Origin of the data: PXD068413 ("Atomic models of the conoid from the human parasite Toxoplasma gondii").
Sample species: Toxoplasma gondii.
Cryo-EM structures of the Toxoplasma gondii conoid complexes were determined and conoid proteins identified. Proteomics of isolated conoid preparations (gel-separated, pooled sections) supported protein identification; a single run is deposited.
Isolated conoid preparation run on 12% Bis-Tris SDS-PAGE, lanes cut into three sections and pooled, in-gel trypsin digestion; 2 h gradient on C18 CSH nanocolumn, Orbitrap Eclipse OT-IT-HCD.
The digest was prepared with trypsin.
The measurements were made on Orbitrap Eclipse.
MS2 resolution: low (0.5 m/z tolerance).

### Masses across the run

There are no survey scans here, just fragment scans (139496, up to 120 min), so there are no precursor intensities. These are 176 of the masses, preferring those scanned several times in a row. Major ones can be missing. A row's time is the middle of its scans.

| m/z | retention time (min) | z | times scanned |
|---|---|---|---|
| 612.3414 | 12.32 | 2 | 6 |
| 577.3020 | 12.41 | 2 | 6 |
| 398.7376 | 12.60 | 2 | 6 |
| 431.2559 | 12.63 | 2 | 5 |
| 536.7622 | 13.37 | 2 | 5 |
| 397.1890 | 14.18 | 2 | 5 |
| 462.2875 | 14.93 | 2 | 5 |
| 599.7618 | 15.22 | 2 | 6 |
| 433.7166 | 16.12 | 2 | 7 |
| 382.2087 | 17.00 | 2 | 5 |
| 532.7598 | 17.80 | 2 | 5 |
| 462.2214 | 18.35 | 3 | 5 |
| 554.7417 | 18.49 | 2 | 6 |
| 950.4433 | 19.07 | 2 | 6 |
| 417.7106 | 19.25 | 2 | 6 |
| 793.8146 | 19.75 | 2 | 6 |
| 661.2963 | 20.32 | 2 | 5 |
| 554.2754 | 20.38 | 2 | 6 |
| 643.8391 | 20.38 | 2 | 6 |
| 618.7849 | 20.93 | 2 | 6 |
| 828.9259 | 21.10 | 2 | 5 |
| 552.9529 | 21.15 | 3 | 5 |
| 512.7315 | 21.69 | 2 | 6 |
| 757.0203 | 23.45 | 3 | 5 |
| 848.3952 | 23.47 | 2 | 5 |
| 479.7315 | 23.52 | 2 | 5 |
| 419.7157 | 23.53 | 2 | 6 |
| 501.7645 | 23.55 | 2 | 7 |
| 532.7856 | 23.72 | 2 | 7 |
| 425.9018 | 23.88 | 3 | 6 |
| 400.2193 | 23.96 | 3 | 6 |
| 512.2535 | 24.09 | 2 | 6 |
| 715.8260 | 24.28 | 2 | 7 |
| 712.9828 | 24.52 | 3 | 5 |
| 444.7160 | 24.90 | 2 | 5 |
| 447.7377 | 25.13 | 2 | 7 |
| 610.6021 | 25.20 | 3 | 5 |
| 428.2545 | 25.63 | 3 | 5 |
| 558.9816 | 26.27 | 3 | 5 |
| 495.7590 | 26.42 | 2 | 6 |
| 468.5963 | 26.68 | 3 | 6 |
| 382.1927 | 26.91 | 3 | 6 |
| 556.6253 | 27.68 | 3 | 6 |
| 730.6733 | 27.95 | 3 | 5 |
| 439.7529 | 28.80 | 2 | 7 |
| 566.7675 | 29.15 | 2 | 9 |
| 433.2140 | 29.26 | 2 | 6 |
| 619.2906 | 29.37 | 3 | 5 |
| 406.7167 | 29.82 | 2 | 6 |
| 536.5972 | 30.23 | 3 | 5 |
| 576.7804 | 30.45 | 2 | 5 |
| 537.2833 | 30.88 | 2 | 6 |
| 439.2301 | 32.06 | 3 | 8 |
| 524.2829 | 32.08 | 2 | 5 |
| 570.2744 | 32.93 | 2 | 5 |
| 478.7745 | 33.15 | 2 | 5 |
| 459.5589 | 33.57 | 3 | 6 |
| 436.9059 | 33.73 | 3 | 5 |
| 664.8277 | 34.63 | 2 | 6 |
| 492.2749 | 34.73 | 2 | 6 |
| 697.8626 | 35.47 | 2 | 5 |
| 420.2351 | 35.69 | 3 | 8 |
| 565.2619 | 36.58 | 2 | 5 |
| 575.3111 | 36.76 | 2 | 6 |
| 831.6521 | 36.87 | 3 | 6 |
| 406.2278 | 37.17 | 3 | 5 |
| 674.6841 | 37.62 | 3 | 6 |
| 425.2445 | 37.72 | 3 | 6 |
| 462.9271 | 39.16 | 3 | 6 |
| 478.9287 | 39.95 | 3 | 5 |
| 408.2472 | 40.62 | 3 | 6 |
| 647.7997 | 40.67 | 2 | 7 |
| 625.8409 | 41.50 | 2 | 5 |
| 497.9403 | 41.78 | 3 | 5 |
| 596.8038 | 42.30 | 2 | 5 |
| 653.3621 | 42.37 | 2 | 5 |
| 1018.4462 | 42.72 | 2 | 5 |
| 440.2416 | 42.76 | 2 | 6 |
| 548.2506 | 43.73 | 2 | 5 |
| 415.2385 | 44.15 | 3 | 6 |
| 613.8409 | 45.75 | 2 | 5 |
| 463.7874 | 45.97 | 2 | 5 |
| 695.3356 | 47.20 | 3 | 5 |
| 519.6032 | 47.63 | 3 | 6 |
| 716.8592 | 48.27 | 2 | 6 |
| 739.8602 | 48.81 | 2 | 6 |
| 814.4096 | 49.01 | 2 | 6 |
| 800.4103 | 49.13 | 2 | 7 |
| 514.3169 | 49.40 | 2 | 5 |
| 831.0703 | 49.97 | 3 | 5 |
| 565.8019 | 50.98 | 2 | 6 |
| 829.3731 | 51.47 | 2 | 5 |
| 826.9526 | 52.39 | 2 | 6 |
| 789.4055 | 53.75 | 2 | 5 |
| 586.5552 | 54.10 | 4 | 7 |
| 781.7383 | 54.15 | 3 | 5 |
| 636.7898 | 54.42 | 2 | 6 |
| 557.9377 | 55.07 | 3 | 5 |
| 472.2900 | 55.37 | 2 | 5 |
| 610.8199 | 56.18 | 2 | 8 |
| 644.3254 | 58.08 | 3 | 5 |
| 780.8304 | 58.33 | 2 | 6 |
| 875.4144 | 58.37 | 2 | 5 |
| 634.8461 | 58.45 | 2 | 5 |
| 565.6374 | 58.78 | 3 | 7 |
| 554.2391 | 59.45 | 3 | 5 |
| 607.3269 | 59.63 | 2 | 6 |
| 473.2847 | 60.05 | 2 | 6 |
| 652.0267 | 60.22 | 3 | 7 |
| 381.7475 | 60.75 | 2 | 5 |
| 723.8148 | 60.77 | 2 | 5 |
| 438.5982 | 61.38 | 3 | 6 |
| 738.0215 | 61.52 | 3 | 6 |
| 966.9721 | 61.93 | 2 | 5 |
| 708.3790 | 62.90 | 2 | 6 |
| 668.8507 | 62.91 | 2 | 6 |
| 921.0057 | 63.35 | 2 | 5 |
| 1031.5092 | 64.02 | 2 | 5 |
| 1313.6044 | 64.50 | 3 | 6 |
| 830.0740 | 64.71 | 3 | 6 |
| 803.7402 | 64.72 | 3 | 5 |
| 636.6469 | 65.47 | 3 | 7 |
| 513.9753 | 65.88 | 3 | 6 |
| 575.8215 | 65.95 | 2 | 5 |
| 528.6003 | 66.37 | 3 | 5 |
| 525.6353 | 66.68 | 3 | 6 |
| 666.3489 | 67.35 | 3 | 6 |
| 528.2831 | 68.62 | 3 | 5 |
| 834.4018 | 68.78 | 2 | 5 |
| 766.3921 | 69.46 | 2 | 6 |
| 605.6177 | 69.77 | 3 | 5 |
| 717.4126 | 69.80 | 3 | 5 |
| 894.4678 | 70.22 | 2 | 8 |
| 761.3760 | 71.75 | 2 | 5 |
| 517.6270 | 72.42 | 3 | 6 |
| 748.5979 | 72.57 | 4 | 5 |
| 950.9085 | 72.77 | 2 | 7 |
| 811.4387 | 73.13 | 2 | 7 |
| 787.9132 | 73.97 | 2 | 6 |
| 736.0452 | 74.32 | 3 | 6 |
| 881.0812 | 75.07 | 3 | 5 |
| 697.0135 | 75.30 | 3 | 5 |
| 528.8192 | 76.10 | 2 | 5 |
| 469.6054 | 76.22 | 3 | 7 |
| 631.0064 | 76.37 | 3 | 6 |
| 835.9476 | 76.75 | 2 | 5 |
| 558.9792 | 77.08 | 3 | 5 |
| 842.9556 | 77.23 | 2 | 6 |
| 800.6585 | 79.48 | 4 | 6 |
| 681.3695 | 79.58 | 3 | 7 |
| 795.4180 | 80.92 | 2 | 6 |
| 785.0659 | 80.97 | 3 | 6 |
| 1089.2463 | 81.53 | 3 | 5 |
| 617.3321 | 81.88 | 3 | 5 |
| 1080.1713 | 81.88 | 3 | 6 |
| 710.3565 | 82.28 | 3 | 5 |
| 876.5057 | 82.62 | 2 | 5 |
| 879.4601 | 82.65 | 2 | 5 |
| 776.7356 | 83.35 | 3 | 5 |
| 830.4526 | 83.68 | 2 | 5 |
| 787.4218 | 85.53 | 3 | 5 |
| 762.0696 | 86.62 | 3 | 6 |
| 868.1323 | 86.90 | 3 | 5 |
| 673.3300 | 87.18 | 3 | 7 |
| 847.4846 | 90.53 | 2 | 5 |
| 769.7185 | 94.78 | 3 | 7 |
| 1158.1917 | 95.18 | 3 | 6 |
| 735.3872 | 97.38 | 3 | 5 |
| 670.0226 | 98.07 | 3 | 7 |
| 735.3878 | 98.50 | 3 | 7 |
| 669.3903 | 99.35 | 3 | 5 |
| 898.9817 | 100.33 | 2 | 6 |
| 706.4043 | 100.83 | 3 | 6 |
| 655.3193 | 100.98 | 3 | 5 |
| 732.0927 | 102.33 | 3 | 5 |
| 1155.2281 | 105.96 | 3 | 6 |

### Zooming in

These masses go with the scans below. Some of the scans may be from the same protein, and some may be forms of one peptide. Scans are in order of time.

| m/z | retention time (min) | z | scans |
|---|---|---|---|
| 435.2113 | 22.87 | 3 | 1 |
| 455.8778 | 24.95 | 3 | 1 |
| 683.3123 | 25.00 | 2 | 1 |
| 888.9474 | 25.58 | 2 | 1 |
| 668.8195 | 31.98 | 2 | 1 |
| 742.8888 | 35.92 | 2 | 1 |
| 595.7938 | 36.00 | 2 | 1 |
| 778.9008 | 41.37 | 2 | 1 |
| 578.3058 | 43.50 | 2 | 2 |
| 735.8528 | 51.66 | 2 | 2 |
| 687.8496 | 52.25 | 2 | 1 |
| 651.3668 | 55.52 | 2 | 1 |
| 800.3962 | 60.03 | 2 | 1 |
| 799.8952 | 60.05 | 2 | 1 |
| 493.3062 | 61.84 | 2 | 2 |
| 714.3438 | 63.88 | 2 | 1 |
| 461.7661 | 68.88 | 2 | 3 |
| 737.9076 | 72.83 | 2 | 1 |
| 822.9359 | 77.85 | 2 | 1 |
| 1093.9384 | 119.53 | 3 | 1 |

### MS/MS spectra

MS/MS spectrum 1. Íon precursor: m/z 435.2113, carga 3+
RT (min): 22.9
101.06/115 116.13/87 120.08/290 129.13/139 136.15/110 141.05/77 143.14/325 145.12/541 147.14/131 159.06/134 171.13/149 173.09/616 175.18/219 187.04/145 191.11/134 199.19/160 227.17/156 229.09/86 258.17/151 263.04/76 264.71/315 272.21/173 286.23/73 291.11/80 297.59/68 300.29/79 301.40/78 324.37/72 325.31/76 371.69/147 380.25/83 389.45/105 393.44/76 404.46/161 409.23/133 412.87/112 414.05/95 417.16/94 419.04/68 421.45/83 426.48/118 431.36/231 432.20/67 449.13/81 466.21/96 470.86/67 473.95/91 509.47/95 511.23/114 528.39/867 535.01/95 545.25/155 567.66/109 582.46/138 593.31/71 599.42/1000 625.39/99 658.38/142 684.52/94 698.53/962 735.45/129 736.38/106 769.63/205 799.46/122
Peak identities: none
What it could be: no confident match

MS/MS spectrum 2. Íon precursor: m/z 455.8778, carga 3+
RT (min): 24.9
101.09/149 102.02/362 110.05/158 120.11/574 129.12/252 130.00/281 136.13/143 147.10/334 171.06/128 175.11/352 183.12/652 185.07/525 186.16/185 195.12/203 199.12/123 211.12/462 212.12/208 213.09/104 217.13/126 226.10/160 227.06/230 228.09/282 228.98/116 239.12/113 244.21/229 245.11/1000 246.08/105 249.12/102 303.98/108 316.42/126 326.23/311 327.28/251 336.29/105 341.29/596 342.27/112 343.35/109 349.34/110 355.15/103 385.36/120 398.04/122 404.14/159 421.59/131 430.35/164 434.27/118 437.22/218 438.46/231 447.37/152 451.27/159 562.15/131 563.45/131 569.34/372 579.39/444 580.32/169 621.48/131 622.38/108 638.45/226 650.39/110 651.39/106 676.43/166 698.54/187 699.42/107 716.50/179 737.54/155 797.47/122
Peak identities: {"Imm-H": 110.05, "Imm-F": 120.11, "y1": 175.11, "a2": 211.12, "b2": 239.12, "b3": 326.23, "y3-NH3": 434.27, "b4-H2O": 437.22, "y3": 451.27, "b5": 569.34, "y4": 579.39, "y4 13C": 580.32, "y5": 650.39, "b6": 716.50, "y6": 797.47}
What it could be: {"THSENFAQFER": 0.99}
Source protein: Ycf24 family protein, putative (TGME49_300650, S8ETV8)

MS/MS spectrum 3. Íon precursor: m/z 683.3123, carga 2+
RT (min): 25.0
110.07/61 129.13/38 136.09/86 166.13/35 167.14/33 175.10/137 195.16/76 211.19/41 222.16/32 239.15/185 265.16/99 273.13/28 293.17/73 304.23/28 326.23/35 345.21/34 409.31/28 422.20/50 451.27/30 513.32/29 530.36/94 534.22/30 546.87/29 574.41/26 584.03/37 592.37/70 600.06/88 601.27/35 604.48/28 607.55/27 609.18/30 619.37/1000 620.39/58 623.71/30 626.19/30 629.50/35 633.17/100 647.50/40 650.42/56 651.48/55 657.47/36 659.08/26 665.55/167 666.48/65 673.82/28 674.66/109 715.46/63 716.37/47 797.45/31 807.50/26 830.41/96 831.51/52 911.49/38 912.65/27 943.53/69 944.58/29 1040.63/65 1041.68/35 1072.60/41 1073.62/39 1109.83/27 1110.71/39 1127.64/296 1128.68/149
Same neutral mass as scan 2, at another charge and at about the same time. The peaks in common include that scan's b2, b3, b6, y1, y3, y5 and y6.
Peak identities: {"Imm-H": 110.07, "y1": 175.10, "a2": 211.19, "b2": 239.15, "y2": 304.23, "b3": 326.23, "y3": 451.27, "y10 2+": 633.17, "y5": 650.42, "precursor-H2O 2+": 674.66, "b6": 716.37, "y6": 797.45, "y7": 911.49, "y7 13C": 912.65, "y8": 1040.63, "y8 13C": 1041.68, "y9": 1127.64, "y9 13C": 1128.68}
What it could be: {"THSENFAQFER": 0.99}
Source protein: Ycf24 family protein, putative (TGME49_300650, S8ETV8)

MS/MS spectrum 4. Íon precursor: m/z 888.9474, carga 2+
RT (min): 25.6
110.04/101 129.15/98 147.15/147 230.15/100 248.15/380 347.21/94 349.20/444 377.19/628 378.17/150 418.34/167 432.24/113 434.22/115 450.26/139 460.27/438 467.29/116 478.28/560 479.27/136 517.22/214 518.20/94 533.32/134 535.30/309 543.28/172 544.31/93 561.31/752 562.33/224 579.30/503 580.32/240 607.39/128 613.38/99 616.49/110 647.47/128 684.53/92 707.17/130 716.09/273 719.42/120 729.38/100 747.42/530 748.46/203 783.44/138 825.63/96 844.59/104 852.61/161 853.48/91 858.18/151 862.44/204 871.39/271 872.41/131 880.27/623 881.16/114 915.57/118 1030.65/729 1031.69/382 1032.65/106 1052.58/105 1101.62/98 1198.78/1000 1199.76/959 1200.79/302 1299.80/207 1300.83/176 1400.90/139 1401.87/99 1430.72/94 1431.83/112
Peak identities: none
What it could be: unknown

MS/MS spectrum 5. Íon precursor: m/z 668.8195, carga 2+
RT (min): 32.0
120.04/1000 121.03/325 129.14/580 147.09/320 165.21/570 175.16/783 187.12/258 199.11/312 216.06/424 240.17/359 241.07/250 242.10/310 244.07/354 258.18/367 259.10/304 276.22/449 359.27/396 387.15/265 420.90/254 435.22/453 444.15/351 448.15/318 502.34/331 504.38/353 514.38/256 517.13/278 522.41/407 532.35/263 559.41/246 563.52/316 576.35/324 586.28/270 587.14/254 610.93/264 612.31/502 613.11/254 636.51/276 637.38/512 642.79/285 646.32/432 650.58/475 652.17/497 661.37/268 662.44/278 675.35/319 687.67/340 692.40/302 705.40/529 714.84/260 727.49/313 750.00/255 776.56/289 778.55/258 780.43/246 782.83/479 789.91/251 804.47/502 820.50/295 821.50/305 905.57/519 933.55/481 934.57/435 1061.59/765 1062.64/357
Peak identities: none
What it could be: no confident match

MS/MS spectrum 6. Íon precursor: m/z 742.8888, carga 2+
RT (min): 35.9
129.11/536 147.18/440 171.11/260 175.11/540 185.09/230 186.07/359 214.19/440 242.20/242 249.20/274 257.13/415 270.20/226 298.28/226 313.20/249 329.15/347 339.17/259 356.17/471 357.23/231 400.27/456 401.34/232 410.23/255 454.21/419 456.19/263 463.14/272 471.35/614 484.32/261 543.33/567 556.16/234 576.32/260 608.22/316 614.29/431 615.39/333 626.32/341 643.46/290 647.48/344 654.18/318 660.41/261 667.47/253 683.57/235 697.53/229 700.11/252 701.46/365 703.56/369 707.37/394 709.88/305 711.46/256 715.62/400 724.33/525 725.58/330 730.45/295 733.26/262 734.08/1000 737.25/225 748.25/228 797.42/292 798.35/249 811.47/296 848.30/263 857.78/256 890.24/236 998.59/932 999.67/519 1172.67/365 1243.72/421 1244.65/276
Peak identities: {"y1": 175.11, "a2": 214.19, "b2": 242.20, "b3": 313.20, "b4": 400.27, "y5": 543.33, "y6": 614.29, "a8": 730.45, "precursor-H2O 2+": 734.08, "y8-NH3": 797.42, "y10": 998.59, "y10 13C": 999.67, "y12": 1172.67, "y13": 1243.72, "y13 13C": 1244.65}
What it could be: {"QLASSPSSLAPSPSR": 0.98}
Source protein: Protein kinase domain-containing protein (TGME49_245580, S8ERI8)

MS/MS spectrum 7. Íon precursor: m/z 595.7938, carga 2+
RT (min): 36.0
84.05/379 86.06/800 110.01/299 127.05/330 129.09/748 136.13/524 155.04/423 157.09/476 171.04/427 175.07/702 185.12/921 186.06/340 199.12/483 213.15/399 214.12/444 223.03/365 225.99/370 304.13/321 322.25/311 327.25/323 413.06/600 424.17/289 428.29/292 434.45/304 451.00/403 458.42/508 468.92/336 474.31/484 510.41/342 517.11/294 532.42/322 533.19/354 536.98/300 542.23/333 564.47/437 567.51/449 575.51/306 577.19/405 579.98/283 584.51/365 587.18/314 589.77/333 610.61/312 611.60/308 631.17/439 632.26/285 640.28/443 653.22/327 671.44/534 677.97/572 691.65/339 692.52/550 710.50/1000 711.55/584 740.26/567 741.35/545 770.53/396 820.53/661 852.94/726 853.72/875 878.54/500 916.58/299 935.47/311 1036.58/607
Peak identities: {"Imm-L/I": 86.06, "a2": 127.05, "b2": 155.04, "y1": 175.07, "y2": 304.13, "y4": 564.47, "y9 2+": 567.51, "precursor-H2O 2+": 587.18, "y5": 692.52, "y6": 820.53, "y7": 935.47, "y8": 1036.58}
What it could be: {"GPTDQQLFER": 0.99}
Source protein: At hook motif protein (TGME49_206640, S8F2F9)

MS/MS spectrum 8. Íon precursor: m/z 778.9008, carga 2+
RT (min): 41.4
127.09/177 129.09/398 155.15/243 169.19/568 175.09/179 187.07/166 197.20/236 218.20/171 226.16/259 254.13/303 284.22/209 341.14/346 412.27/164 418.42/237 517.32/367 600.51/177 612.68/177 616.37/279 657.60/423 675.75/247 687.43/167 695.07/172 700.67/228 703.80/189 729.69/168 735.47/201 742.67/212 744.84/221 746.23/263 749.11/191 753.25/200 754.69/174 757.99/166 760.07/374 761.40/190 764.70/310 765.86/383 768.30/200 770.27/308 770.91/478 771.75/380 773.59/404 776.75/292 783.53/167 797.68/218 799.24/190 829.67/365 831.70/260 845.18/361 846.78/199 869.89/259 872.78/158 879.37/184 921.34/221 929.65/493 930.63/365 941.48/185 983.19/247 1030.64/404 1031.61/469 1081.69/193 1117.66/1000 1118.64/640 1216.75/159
Peak identities: {"y1-H2O": 129.09, "b2-H2O": 169.19, "b2": 187.07, "y2": 218.20, "b3-H2O": 226.16, "b4": 341.14, "a5": 412.27, "y5": 517.32, "y6": 616.37, "y14 2+": 657.60, "y7": 687.43, "precursor-H2O 2+": 770.27, "y10": 929.65, "y10 13C": 930.63, "b11": 941.48, "y11": 1030.64, "y12": 1117.66, "y12 13C": 1118.64, "y13": 1216.75}
What it could be: {"DAGPVSTGNAAVVAEAK": 0.99}
Source protein: CBF/Mak21 family protein (TGME49_319658, A0A125YPA7)

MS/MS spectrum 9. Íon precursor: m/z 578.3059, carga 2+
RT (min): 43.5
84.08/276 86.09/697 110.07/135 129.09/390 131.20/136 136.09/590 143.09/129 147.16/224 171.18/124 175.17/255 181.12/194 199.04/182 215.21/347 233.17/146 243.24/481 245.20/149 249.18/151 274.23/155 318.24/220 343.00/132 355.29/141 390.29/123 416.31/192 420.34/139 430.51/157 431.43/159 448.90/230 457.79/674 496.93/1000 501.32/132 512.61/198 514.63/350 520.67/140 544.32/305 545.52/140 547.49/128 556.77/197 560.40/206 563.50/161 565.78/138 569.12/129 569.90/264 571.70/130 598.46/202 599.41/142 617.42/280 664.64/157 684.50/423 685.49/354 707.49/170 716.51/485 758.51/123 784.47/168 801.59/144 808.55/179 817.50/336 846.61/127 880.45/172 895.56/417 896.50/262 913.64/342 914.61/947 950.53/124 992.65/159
Peak identities: {"Imm-L/I": 86.09, "y1-H2O": 129.09, "y1": 147.16, "a2": 233.17, "y2-H2O or b2-H2O": 243.24, "y3": 318.24, "y4": 431.43, "y9 2+": 496.93, "y5": 544.32, "y5 13C": 545.52, "y6": 707.49, "y7": 808.55, "y8": 895.56, "y8 13C": 896.50, "y9": 992.65}
What it could be: {"YPSTYLIGNK": 0.99}
Source protein: Ycf24 family protein, putative (TGME49_300650, S8ETV8)

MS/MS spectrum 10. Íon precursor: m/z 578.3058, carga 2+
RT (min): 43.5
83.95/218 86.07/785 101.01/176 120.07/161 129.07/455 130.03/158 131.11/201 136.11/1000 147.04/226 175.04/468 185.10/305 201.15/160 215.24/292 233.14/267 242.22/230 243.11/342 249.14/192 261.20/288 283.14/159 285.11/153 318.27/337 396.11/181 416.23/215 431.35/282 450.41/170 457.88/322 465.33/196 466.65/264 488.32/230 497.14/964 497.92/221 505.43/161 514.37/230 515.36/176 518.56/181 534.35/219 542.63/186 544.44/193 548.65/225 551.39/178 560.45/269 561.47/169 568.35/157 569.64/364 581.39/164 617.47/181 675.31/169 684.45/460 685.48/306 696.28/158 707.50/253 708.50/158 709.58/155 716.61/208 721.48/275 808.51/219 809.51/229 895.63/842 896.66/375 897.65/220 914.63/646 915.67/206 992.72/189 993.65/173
The same precursor as scan 9 and at about the same time. Recurring here: scan 9's y3, y4, y5, y6, y7, y8, y9 and y9 2+.
Peak identities: {"Imm-L/I": 86.07, "a2": 233.14, "b2-H2O or y2-H2O": 243.11, "y2 or b2": 261.20, "y3": 318.27, "y4": 431.35, "y9 2+": 497.14, "y5": 544.44, "precursor-H2O 2+": 569.64, "y6": 707.50, "y7": 808.51, "y8": 895.63, "y8 13C": 896.66, "y9": 992.72}
What it could be: {"YPSTYLIGNK": 0.99}
Source protein: Ycf24 family protein, putative (TGME49_300650, S8ETV8)

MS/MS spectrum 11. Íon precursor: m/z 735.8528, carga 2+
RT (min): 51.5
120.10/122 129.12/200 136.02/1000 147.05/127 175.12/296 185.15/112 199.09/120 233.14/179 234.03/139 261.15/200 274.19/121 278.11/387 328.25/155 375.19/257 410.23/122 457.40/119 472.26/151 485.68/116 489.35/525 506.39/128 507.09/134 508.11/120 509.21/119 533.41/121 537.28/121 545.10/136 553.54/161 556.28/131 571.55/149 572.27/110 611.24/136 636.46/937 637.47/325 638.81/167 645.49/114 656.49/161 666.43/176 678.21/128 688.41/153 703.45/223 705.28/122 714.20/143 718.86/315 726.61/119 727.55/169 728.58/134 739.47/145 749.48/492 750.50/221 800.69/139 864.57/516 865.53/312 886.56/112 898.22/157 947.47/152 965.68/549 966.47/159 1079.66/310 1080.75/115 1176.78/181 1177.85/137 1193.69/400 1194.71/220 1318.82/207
Peak identities: {"Imm-F": 120.10, "y1": 175.12, "b2-NH3": 261.15, "y2": 274.19, "b2": 278.11, "b3-NH3 or y3": 375.19, "y4": 489.35, "b4": 506.39, "y5": 636.46, "y5 13C": 637.47, "b6-NH3": 705.28, "y6": 749.48, "y6 13C": 750.50, "y7": 864.57, "y7 13C": 865.53, "y8": 965.68, "y9": 1079.66, "y9 13C": 1080.75, "y10": 1193.69, "y10 13C": 1194.71}
What it could be: {"YNNNTDLFNTVR": 0.99}
Source protein: Ycf24 family protein, putative (TGME49_300650, S8ETV8)

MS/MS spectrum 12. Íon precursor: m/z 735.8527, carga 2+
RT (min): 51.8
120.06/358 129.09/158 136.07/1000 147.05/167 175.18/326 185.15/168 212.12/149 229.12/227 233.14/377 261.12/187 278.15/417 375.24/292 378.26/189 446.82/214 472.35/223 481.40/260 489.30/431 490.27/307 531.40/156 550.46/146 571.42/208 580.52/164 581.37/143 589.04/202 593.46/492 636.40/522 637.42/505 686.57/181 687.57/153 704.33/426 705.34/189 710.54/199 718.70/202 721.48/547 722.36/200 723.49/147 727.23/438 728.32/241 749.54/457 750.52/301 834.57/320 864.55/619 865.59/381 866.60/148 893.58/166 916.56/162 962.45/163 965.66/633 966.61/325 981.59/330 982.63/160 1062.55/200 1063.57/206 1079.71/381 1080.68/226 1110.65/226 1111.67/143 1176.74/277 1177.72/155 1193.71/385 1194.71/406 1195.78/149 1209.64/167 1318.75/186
Same precursor as scan 11 and at about the same time. The peaks in common include that scan's y1, y4, y5, y6, y7, y8, y9 and y10.
Peak identities: {"Imm-F": 120.06, "y1": 175.18, "b2-NH3": 261.12, "b2": 278.15, "b3-NH3 or y3": 375.24, "y4-NH3": 472.35, "y4": 489.30, "y5": 636.40, "b6-H2O": 704.33, "b6": 722.36, "precursor-H2O 2+": 727.23, "y6": 749.54, "y7": 864.55, "y7 13C": 865.59, "y8": 965.66, "y8 13C": 966.61, "y9-NH3": 1062.55, "y9": 1079.71, "y9 13C": 1080.68, "y10": 1193.71}
What it could be: {"YNNNTDLFNTVR": 0.99}
Source protein: Ycf24 family protein, putative (TGME49_300650, S8ETV8)

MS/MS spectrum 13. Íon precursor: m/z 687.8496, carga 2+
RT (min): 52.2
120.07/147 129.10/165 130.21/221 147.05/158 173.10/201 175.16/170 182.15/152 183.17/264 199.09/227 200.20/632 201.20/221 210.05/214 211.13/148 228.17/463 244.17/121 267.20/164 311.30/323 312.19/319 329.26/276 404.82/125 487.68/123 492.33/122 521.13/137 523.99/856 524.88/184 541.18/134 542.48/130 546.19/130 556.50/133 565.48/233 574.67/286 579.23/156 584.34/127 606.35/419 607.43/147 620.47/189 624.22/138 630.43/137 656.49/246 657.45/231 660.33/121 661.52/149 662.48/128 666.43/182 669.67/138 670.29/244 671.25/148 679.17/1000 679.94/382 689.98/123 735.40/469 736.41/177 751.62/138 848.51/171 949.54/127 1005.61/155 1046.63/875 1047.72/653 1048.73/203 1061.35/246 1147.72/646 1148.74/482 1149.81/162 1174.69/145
Peak identities: {"y1-H2O": 129.10, "y1": 147.05, "a2": 200.20, "b2": 228.17, "b3-H2O": 311.30, "b3": 329.26, "y9 2+": 523.99, "y5": 606.35, "y5 13C": 607.43, "precursor-H2O 2+": 679.17, "y6": 735.40, "y6 13C": 736.41, "y7": 848.51, "y8": 949.54, "y9": 1046.63, "y9 13C": 1047.72, "y10": 1147.72, "y10 13C": 1148.74}
What it could be: {"QVTPTIEGWSEK": 0.99}
Source protein: Thioredoxin-like protein TLP1 (TLP1, S8F1D0)

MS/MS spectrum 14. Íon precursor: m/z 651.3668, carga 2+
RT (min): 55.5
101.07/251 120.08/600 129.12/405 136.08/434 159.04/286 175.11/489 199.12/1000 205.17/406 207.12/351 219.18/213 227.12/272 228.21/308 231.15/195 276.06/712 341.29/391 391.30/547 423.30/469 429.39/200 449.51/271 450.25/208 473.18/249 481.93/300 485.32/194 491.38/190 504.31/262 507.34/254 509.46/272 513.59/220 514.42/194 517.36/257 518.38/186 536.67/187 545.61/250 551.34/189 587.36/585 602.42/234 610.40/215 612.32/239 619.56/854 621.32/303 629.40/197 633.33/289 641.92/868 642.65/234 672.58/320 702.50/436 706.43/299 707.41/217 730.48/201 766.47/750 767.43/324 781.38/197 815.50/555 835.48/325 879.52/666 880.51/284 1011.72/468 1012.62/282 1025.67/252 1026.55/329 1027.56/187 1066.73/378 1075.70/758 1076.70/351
Peak identities: {"y1-H2O": 129.12, "a2": 199.12, "b2": 227.12, "b4": 341.29, "y4": 507.34, "b6-NH3": 551.34, "y5": 621.32, "precursor-H2O 2+": 642.65, "y10": 1075.70, "y10 13C": 1076.70}
What it could be: {"LIGGLNINM[Oxidation]VNK": 0.90}
Source protein: Ycf24 family protein, putative (TGME49_300650, S8ETV8)

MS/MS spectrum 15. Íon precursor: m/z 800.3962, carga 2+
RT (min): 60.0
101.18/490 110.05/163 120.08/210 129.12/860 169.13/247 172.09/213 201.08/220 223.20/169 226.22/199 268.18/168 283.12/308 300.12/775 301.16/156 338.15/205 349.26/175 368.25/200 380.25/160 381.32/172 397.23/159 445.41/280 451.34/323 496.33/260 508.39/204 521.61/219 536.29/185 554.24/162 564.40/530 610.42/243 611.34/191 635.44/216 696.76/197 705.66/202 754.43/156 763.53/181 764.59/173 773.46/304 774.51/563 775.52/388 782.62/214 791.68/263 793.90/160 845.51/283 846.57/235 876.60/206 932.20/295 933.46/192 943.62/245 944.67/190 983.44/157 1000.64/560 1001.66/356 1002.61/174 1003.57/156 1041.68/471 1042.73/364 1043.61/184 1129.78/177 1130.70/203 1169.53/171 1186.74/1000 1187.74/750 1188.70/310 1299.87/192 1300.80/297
Peak identities: {"Imm-F": 120.08, "y1-H2O": 129.12, "b2": 172.09, "b3-NH3": 283.12, "b3": 300.12, "y3": 349.26, "y4": 496.33, "y5": 610.42, "y6": 773.46, "y8": 943.62, "y9": 1000.64, "y9 13C": 1001.66, "y10": 1129.78, "y11": 1186.74, "y11 13C": 1187.74, "y12": 1299.87}
What it could be: {"GNQLGEGGLYNFTTK picked at isotope +1": 0.99}
Source protein: Ycf24 family protein, putative (TGME49_300650, S8ETV8)

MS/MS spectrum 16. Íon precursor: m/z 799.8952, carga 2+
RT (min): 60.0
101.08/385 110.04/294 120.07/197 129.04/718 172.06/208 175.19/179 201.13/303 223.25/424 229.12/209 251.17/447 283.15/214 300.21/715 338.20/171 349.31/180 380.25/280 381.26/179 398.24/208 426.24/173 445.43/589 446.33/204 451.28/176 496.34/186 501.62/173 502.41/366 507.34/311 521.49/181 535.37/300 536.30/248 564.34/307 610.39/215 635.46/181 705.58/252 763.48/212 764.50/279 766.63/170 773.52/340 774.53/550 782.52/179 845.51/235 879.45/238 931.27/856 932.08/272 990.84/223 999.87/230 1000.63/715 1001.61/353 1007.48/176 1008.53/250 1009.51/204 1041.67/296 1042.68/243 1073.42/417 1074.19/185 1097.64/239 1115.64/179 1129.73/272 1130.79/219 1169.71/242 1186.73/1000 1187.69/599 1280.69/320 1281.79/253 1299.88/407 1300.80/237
Peak identities: {"Imm-F": 120.07, "b2": 172.06, "b3-NH3": 283.15, "b3": 300.21, "y3": 349.31, "y4": 496.34, "y5": 610.39, "y13-H2O 2+": 705.58, "y6": 773.52, "y9": 1000.63, "y9 13C": 1001.61, "y10": 1129.73, "y10 13C": 1130.79, "y11": 1186.73, "y11 13C": 1187.69, "y12": 1299.88, "y12 13C": 1300.80}
What it could be: {"GNQLGEGGLYNFTTK": 0.99}
Source protein: Ycf24 family protein, putative (TGME49_300650, S8ETV8)

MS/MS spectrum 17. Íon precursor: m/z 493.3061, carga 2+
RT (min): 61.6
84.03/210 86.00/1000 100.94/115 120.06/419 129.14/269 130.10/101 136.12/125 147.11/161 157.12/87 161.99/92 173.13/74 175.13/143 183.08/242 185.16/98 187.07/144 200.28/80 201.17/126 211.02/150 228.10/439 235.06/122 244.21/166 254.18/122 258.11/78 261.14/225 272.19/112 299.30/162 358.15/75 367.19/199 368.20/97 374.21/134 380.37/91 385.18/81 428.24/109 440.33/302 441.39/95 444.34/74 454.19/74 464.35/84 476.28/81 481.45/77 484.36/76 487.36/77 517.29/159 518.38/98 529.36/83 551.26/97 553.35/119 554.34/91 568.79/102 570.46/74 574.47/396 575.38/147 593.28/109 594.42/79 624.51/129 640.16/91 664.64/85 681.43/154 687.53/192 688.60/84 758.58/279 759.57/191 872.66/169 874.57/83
Peak identities: {"y1-H2O": 129.14, "y1": 147.11, "a2": 200.28, "b2": 228.10, "y2-NH3 or y4 2+": 244.21, "y2": 261.14, "b3": 299.30, "y3": 374.21, "b5-H2O": 481.45, "precursor-H2O 2+": 484.36, "y4": 487.36, "y5": 574.47, "y5 13C": 575.38, "y6": 687.53, "y6 13C": 688.60, "y7": 758.58, "y8": 872.66}
What it could be: {"LNALSILNK": 0.99}
Source protein: Ycf24 family protein, putative (TGME49_300650, S8ETV8)

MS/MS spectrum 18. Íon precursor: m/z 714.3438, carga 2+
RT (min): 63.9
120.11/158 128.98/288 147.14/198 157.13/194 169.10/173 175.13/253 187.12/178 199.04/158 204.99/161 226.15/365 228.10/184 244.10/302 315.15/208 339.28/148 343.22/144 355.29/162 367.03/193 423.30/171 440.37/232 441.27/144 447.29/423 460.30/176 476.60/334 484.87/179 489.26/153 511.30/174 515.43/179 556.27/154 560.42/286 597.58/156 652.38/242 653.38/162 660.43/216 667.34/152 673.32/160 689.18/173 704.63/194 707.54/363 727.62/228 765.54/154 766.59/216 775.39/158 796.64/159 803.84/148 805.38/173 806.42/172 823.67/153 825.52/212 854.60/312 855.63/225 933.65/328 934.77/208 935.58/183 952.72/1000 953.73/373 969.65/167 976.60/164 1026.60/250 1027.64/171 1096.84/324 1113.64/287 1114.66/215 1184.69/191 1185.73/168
Peak identities: {"Imm-F": 120.11, "y1": 147.14, "b2-H2O": 226.15, "b2": 244.10, "b3": 315.15, "y3-NH3": 343.22, "y4": 447.29, "b6-H2O": 556.27, "y5": 560.42, "y6": 707.54, "y7": 854.60, "y8": 969.65, "y9": 1026.60, "y9 13C": 1027.64, "y10": 1113.64, "y10 13C": 1114.66, "y11": 1184.69, "y11 13C": 1185.73}
What it could be: {"ENASGDFFLSNVK": 0.99}
Source protein: CBF/Mak21 family protein (TGME49_319658, A0A125YPA7)

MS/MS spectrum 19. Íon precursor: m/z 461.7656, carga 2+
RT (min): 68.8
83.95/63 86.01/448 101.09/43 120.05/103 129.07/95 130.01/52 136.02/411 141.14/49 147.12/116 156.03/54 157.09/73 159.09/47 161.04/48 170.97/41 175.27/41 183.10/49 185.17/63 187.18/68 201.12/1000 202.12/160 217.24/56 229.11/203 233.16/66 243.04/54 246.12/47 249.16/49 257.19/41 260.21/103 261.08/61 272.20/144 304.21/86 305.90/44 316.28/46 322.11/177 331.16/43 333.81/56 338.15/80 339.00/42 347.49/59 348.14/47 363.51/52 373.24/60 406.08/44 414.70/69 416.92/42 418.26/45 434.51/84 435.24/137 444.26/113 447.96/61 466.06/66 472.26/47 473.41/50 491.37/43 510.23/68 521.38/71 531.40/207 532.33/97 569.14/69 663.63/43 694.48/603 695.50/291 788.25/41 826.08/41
Peak identities: none
What it could be: no confident match

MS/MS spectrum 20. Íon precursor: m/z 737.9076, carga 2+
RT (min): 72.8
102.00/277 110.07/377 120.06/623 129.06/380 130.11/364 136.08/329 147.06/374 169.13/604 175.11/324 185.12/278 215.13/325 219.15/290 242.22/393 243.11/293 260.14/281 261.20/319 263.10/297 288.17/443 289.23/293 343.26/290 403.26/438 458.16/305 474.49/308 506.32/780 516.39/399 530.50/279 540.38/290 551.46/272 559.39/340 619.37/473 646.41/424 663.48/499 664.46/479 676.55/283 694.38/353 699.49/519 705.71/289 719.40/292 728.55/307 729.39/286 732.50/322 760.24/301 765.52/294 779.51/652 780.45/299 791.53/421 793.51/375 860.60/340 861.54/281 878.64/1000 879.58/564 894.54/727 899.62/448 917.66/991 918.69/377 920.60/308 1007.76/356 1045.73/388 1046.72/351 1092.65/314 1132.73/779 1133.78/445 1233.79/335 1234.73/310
Peak identities: {"b2": 129.06, "y1": 175.11, "b3": 242.22, "y2-H2O": 288.17, "b4": 343.26, "y4": 506.32, "a6": 530.50, "b6-H2O": 540.38, "y5": 619.37, "y6": 732.50, "y7": 860.60, "y8": 917.66, "y8 13C": 918.69, "y9": 1045.73, "y10": 1132.73, "y10 13C": 1133.78, "y11": 1233.79, "y11 13C": 1234.73}
What it could be: {"GALTSQGQLISLMR": 0.99}
Source protein: Glycylpeptide N-tetradecanoyltransferase (TGME49_209160, A0A125YVL2)

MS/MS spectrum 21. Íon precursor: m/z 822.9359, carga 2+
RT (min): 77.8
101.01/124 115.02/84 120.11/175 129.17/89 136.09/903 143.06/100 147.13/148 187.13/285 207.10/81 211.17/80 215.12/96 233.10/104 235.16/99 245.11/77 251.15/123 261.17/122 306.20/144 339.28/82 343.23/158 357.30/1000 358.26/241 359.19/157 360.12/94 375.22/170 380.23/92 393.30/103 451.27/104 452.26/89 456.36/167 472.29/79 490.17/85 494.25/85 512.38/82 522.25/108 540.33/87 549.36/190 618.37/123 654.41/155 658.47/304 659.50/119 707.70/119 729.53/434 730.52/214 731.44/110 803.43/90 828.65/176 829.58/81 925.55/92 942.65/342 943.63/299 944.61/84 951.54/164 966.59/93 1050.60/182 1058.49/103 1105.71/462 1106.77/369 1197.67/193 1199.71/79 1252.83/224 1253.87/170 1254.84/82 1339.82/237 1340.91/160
Peak identities: {"Imm-F": 120.11, "y1-H2O": 129.17, "Imm-Y": 136.09, "b2": 143.06, "y1": 147.13, "b3": 306.20, "y3-H2O": 339.28, "y3": 357.30, "y3 13C": 358.26, "b4-H2O": 375.22, "b4": 393.30, "y4": 456.36, "a5": 512.38, "b5-H2O": 522.25, "b5": 540.33, "y6": 658.47, "y6 13C": 659.50, "y7": 729.53, "y7 13C": 730.52, "y8": 828.65, "y8 13C": 829.58, "y9": 942.65, "y10": 1105.71, "y10 13C": 1106.77, "y11": 1252.83, "y11 13C": 1253.87, "y12": 1339.82, "y12 13C": 1340.91}
What it could be: {"AAYSFYNVATTVPLK": 0.99}
Source protein: Glycylpeptide N-tetradecanoyltransferase (TGME49_209160, A0A125YVL2)

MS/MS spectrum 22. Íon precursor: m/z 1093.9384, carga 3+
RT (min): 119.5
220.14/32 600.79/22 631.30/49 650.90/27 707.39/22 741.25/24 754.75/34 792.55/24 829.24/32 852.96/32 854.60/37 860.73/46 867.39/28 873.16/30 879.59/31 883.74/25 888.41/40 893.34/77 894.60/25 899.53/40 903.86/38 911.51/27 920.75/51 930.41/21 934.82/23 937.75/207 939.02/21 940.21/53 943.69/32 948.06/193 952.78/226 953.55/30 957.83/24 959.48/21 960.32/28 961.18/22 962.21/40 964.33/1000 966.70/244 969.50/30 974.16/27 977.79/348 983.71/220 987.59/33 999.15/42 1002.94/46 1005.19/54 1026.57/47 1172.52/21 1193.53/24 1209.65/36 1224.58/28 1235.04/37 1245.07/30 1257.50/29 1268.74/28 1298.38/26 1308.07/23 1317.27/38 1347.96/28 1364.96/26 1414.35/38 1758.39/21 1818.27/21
Peak identities: none
What it could be: unassigned

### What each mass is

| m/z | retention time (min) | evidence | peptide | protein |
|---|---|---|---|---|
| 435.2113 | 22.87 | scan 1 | unlabelled | - |
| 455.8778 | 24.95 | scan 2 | THSENFAQFER | Ycf24 family protein, putative (S8ETV8) |
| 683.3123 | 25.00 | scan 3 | THSENFAQFER | Ycf24 family protein, putative (S8ETV8) |
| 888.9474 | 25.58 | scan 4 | unlabelled | - |
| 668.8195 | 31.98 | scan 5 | unlabelled | - |
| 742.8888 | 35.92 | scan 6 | QLASSPSSLAPSPSR | Protein kinase domain-containing protein (S8ERI8) |
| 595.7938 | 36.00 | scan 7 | GPTDQQLFER | At hook motif protein (S8F2F9) |
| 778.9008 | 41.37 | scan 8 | DAGPVSTGNAAVVAEAK | CBF/Mak21 family protein (A0A125YPA7) |
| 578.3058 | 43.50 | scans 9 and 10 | YPSTYLIGNK | Ycf24 family protein, putative (S8ETV8) |
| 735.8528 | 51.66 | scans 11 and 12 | YNNNTDLFNTVR | Ycf24 family protein, putative (S8ETV8) |
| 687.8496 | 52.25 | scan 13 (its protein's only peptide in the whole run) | QVTPTIEGWSEK | TLP1 (rests on one peptide) |
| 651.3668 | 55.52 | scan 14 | LIGGLNINM[Oxidation]VNK | Ycf24 family protein, putative (S8ETV8) |
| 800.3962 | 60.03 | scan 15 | GNQLGEGGLYNFTTK picked at isotope +1 | Ycf24 family protein, putative (S8ETV8) |
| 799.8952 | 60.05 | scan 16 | GNQLGEGGLYNFTTK | Ycf24 family protein, putative (S8ETV8) |
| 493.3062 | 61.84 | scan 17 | LNALSILNK | Ycf24 family protein, putative (S8ETV8) |
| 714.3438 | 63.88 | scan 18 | ENASGDFFLSNVK | CBF/Mak21 family protein (A0A125YPA7) |
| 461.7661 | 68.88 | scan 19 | unlabelled | - |
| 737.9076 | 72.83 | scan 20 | GALTSQGQLISLMR | Glycylpeptide N-tetradecanoyltransferase (A0A125YVL2) |
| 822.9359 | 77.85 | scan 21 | AAYSFYNVATTVPLK | Glycylpeptide N-tetradecanoyltransferase (A0A125YVL2) |
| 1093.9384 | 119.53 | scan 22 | unlabelled | - |

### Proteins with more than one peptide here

- Scans 2, 3, 9, 10, 11, 12, 14, 15, 16 and 17: 6 peptides of Ycf24 family protein, putative (TGME49_300650, S8ETV8). These scans cover residues 11-34, 50-58, 197-207, 260-274 and 299-308 of its 465 residues.
- Scans 8 and 18: 2 peptides of CBF/Mak21 family protein (TGME49_319658, A0A125YPA7). These scans cover residues 5-21 and 282-294 of its 674 residues.
- Scans 20 and 21: 2 peptides of Glycylpeptide N-tetradecanoyltransferase (TGME49_209160, A0A125YVL2). These scans cover residues 53-66 and 385-399 of its 463 residues.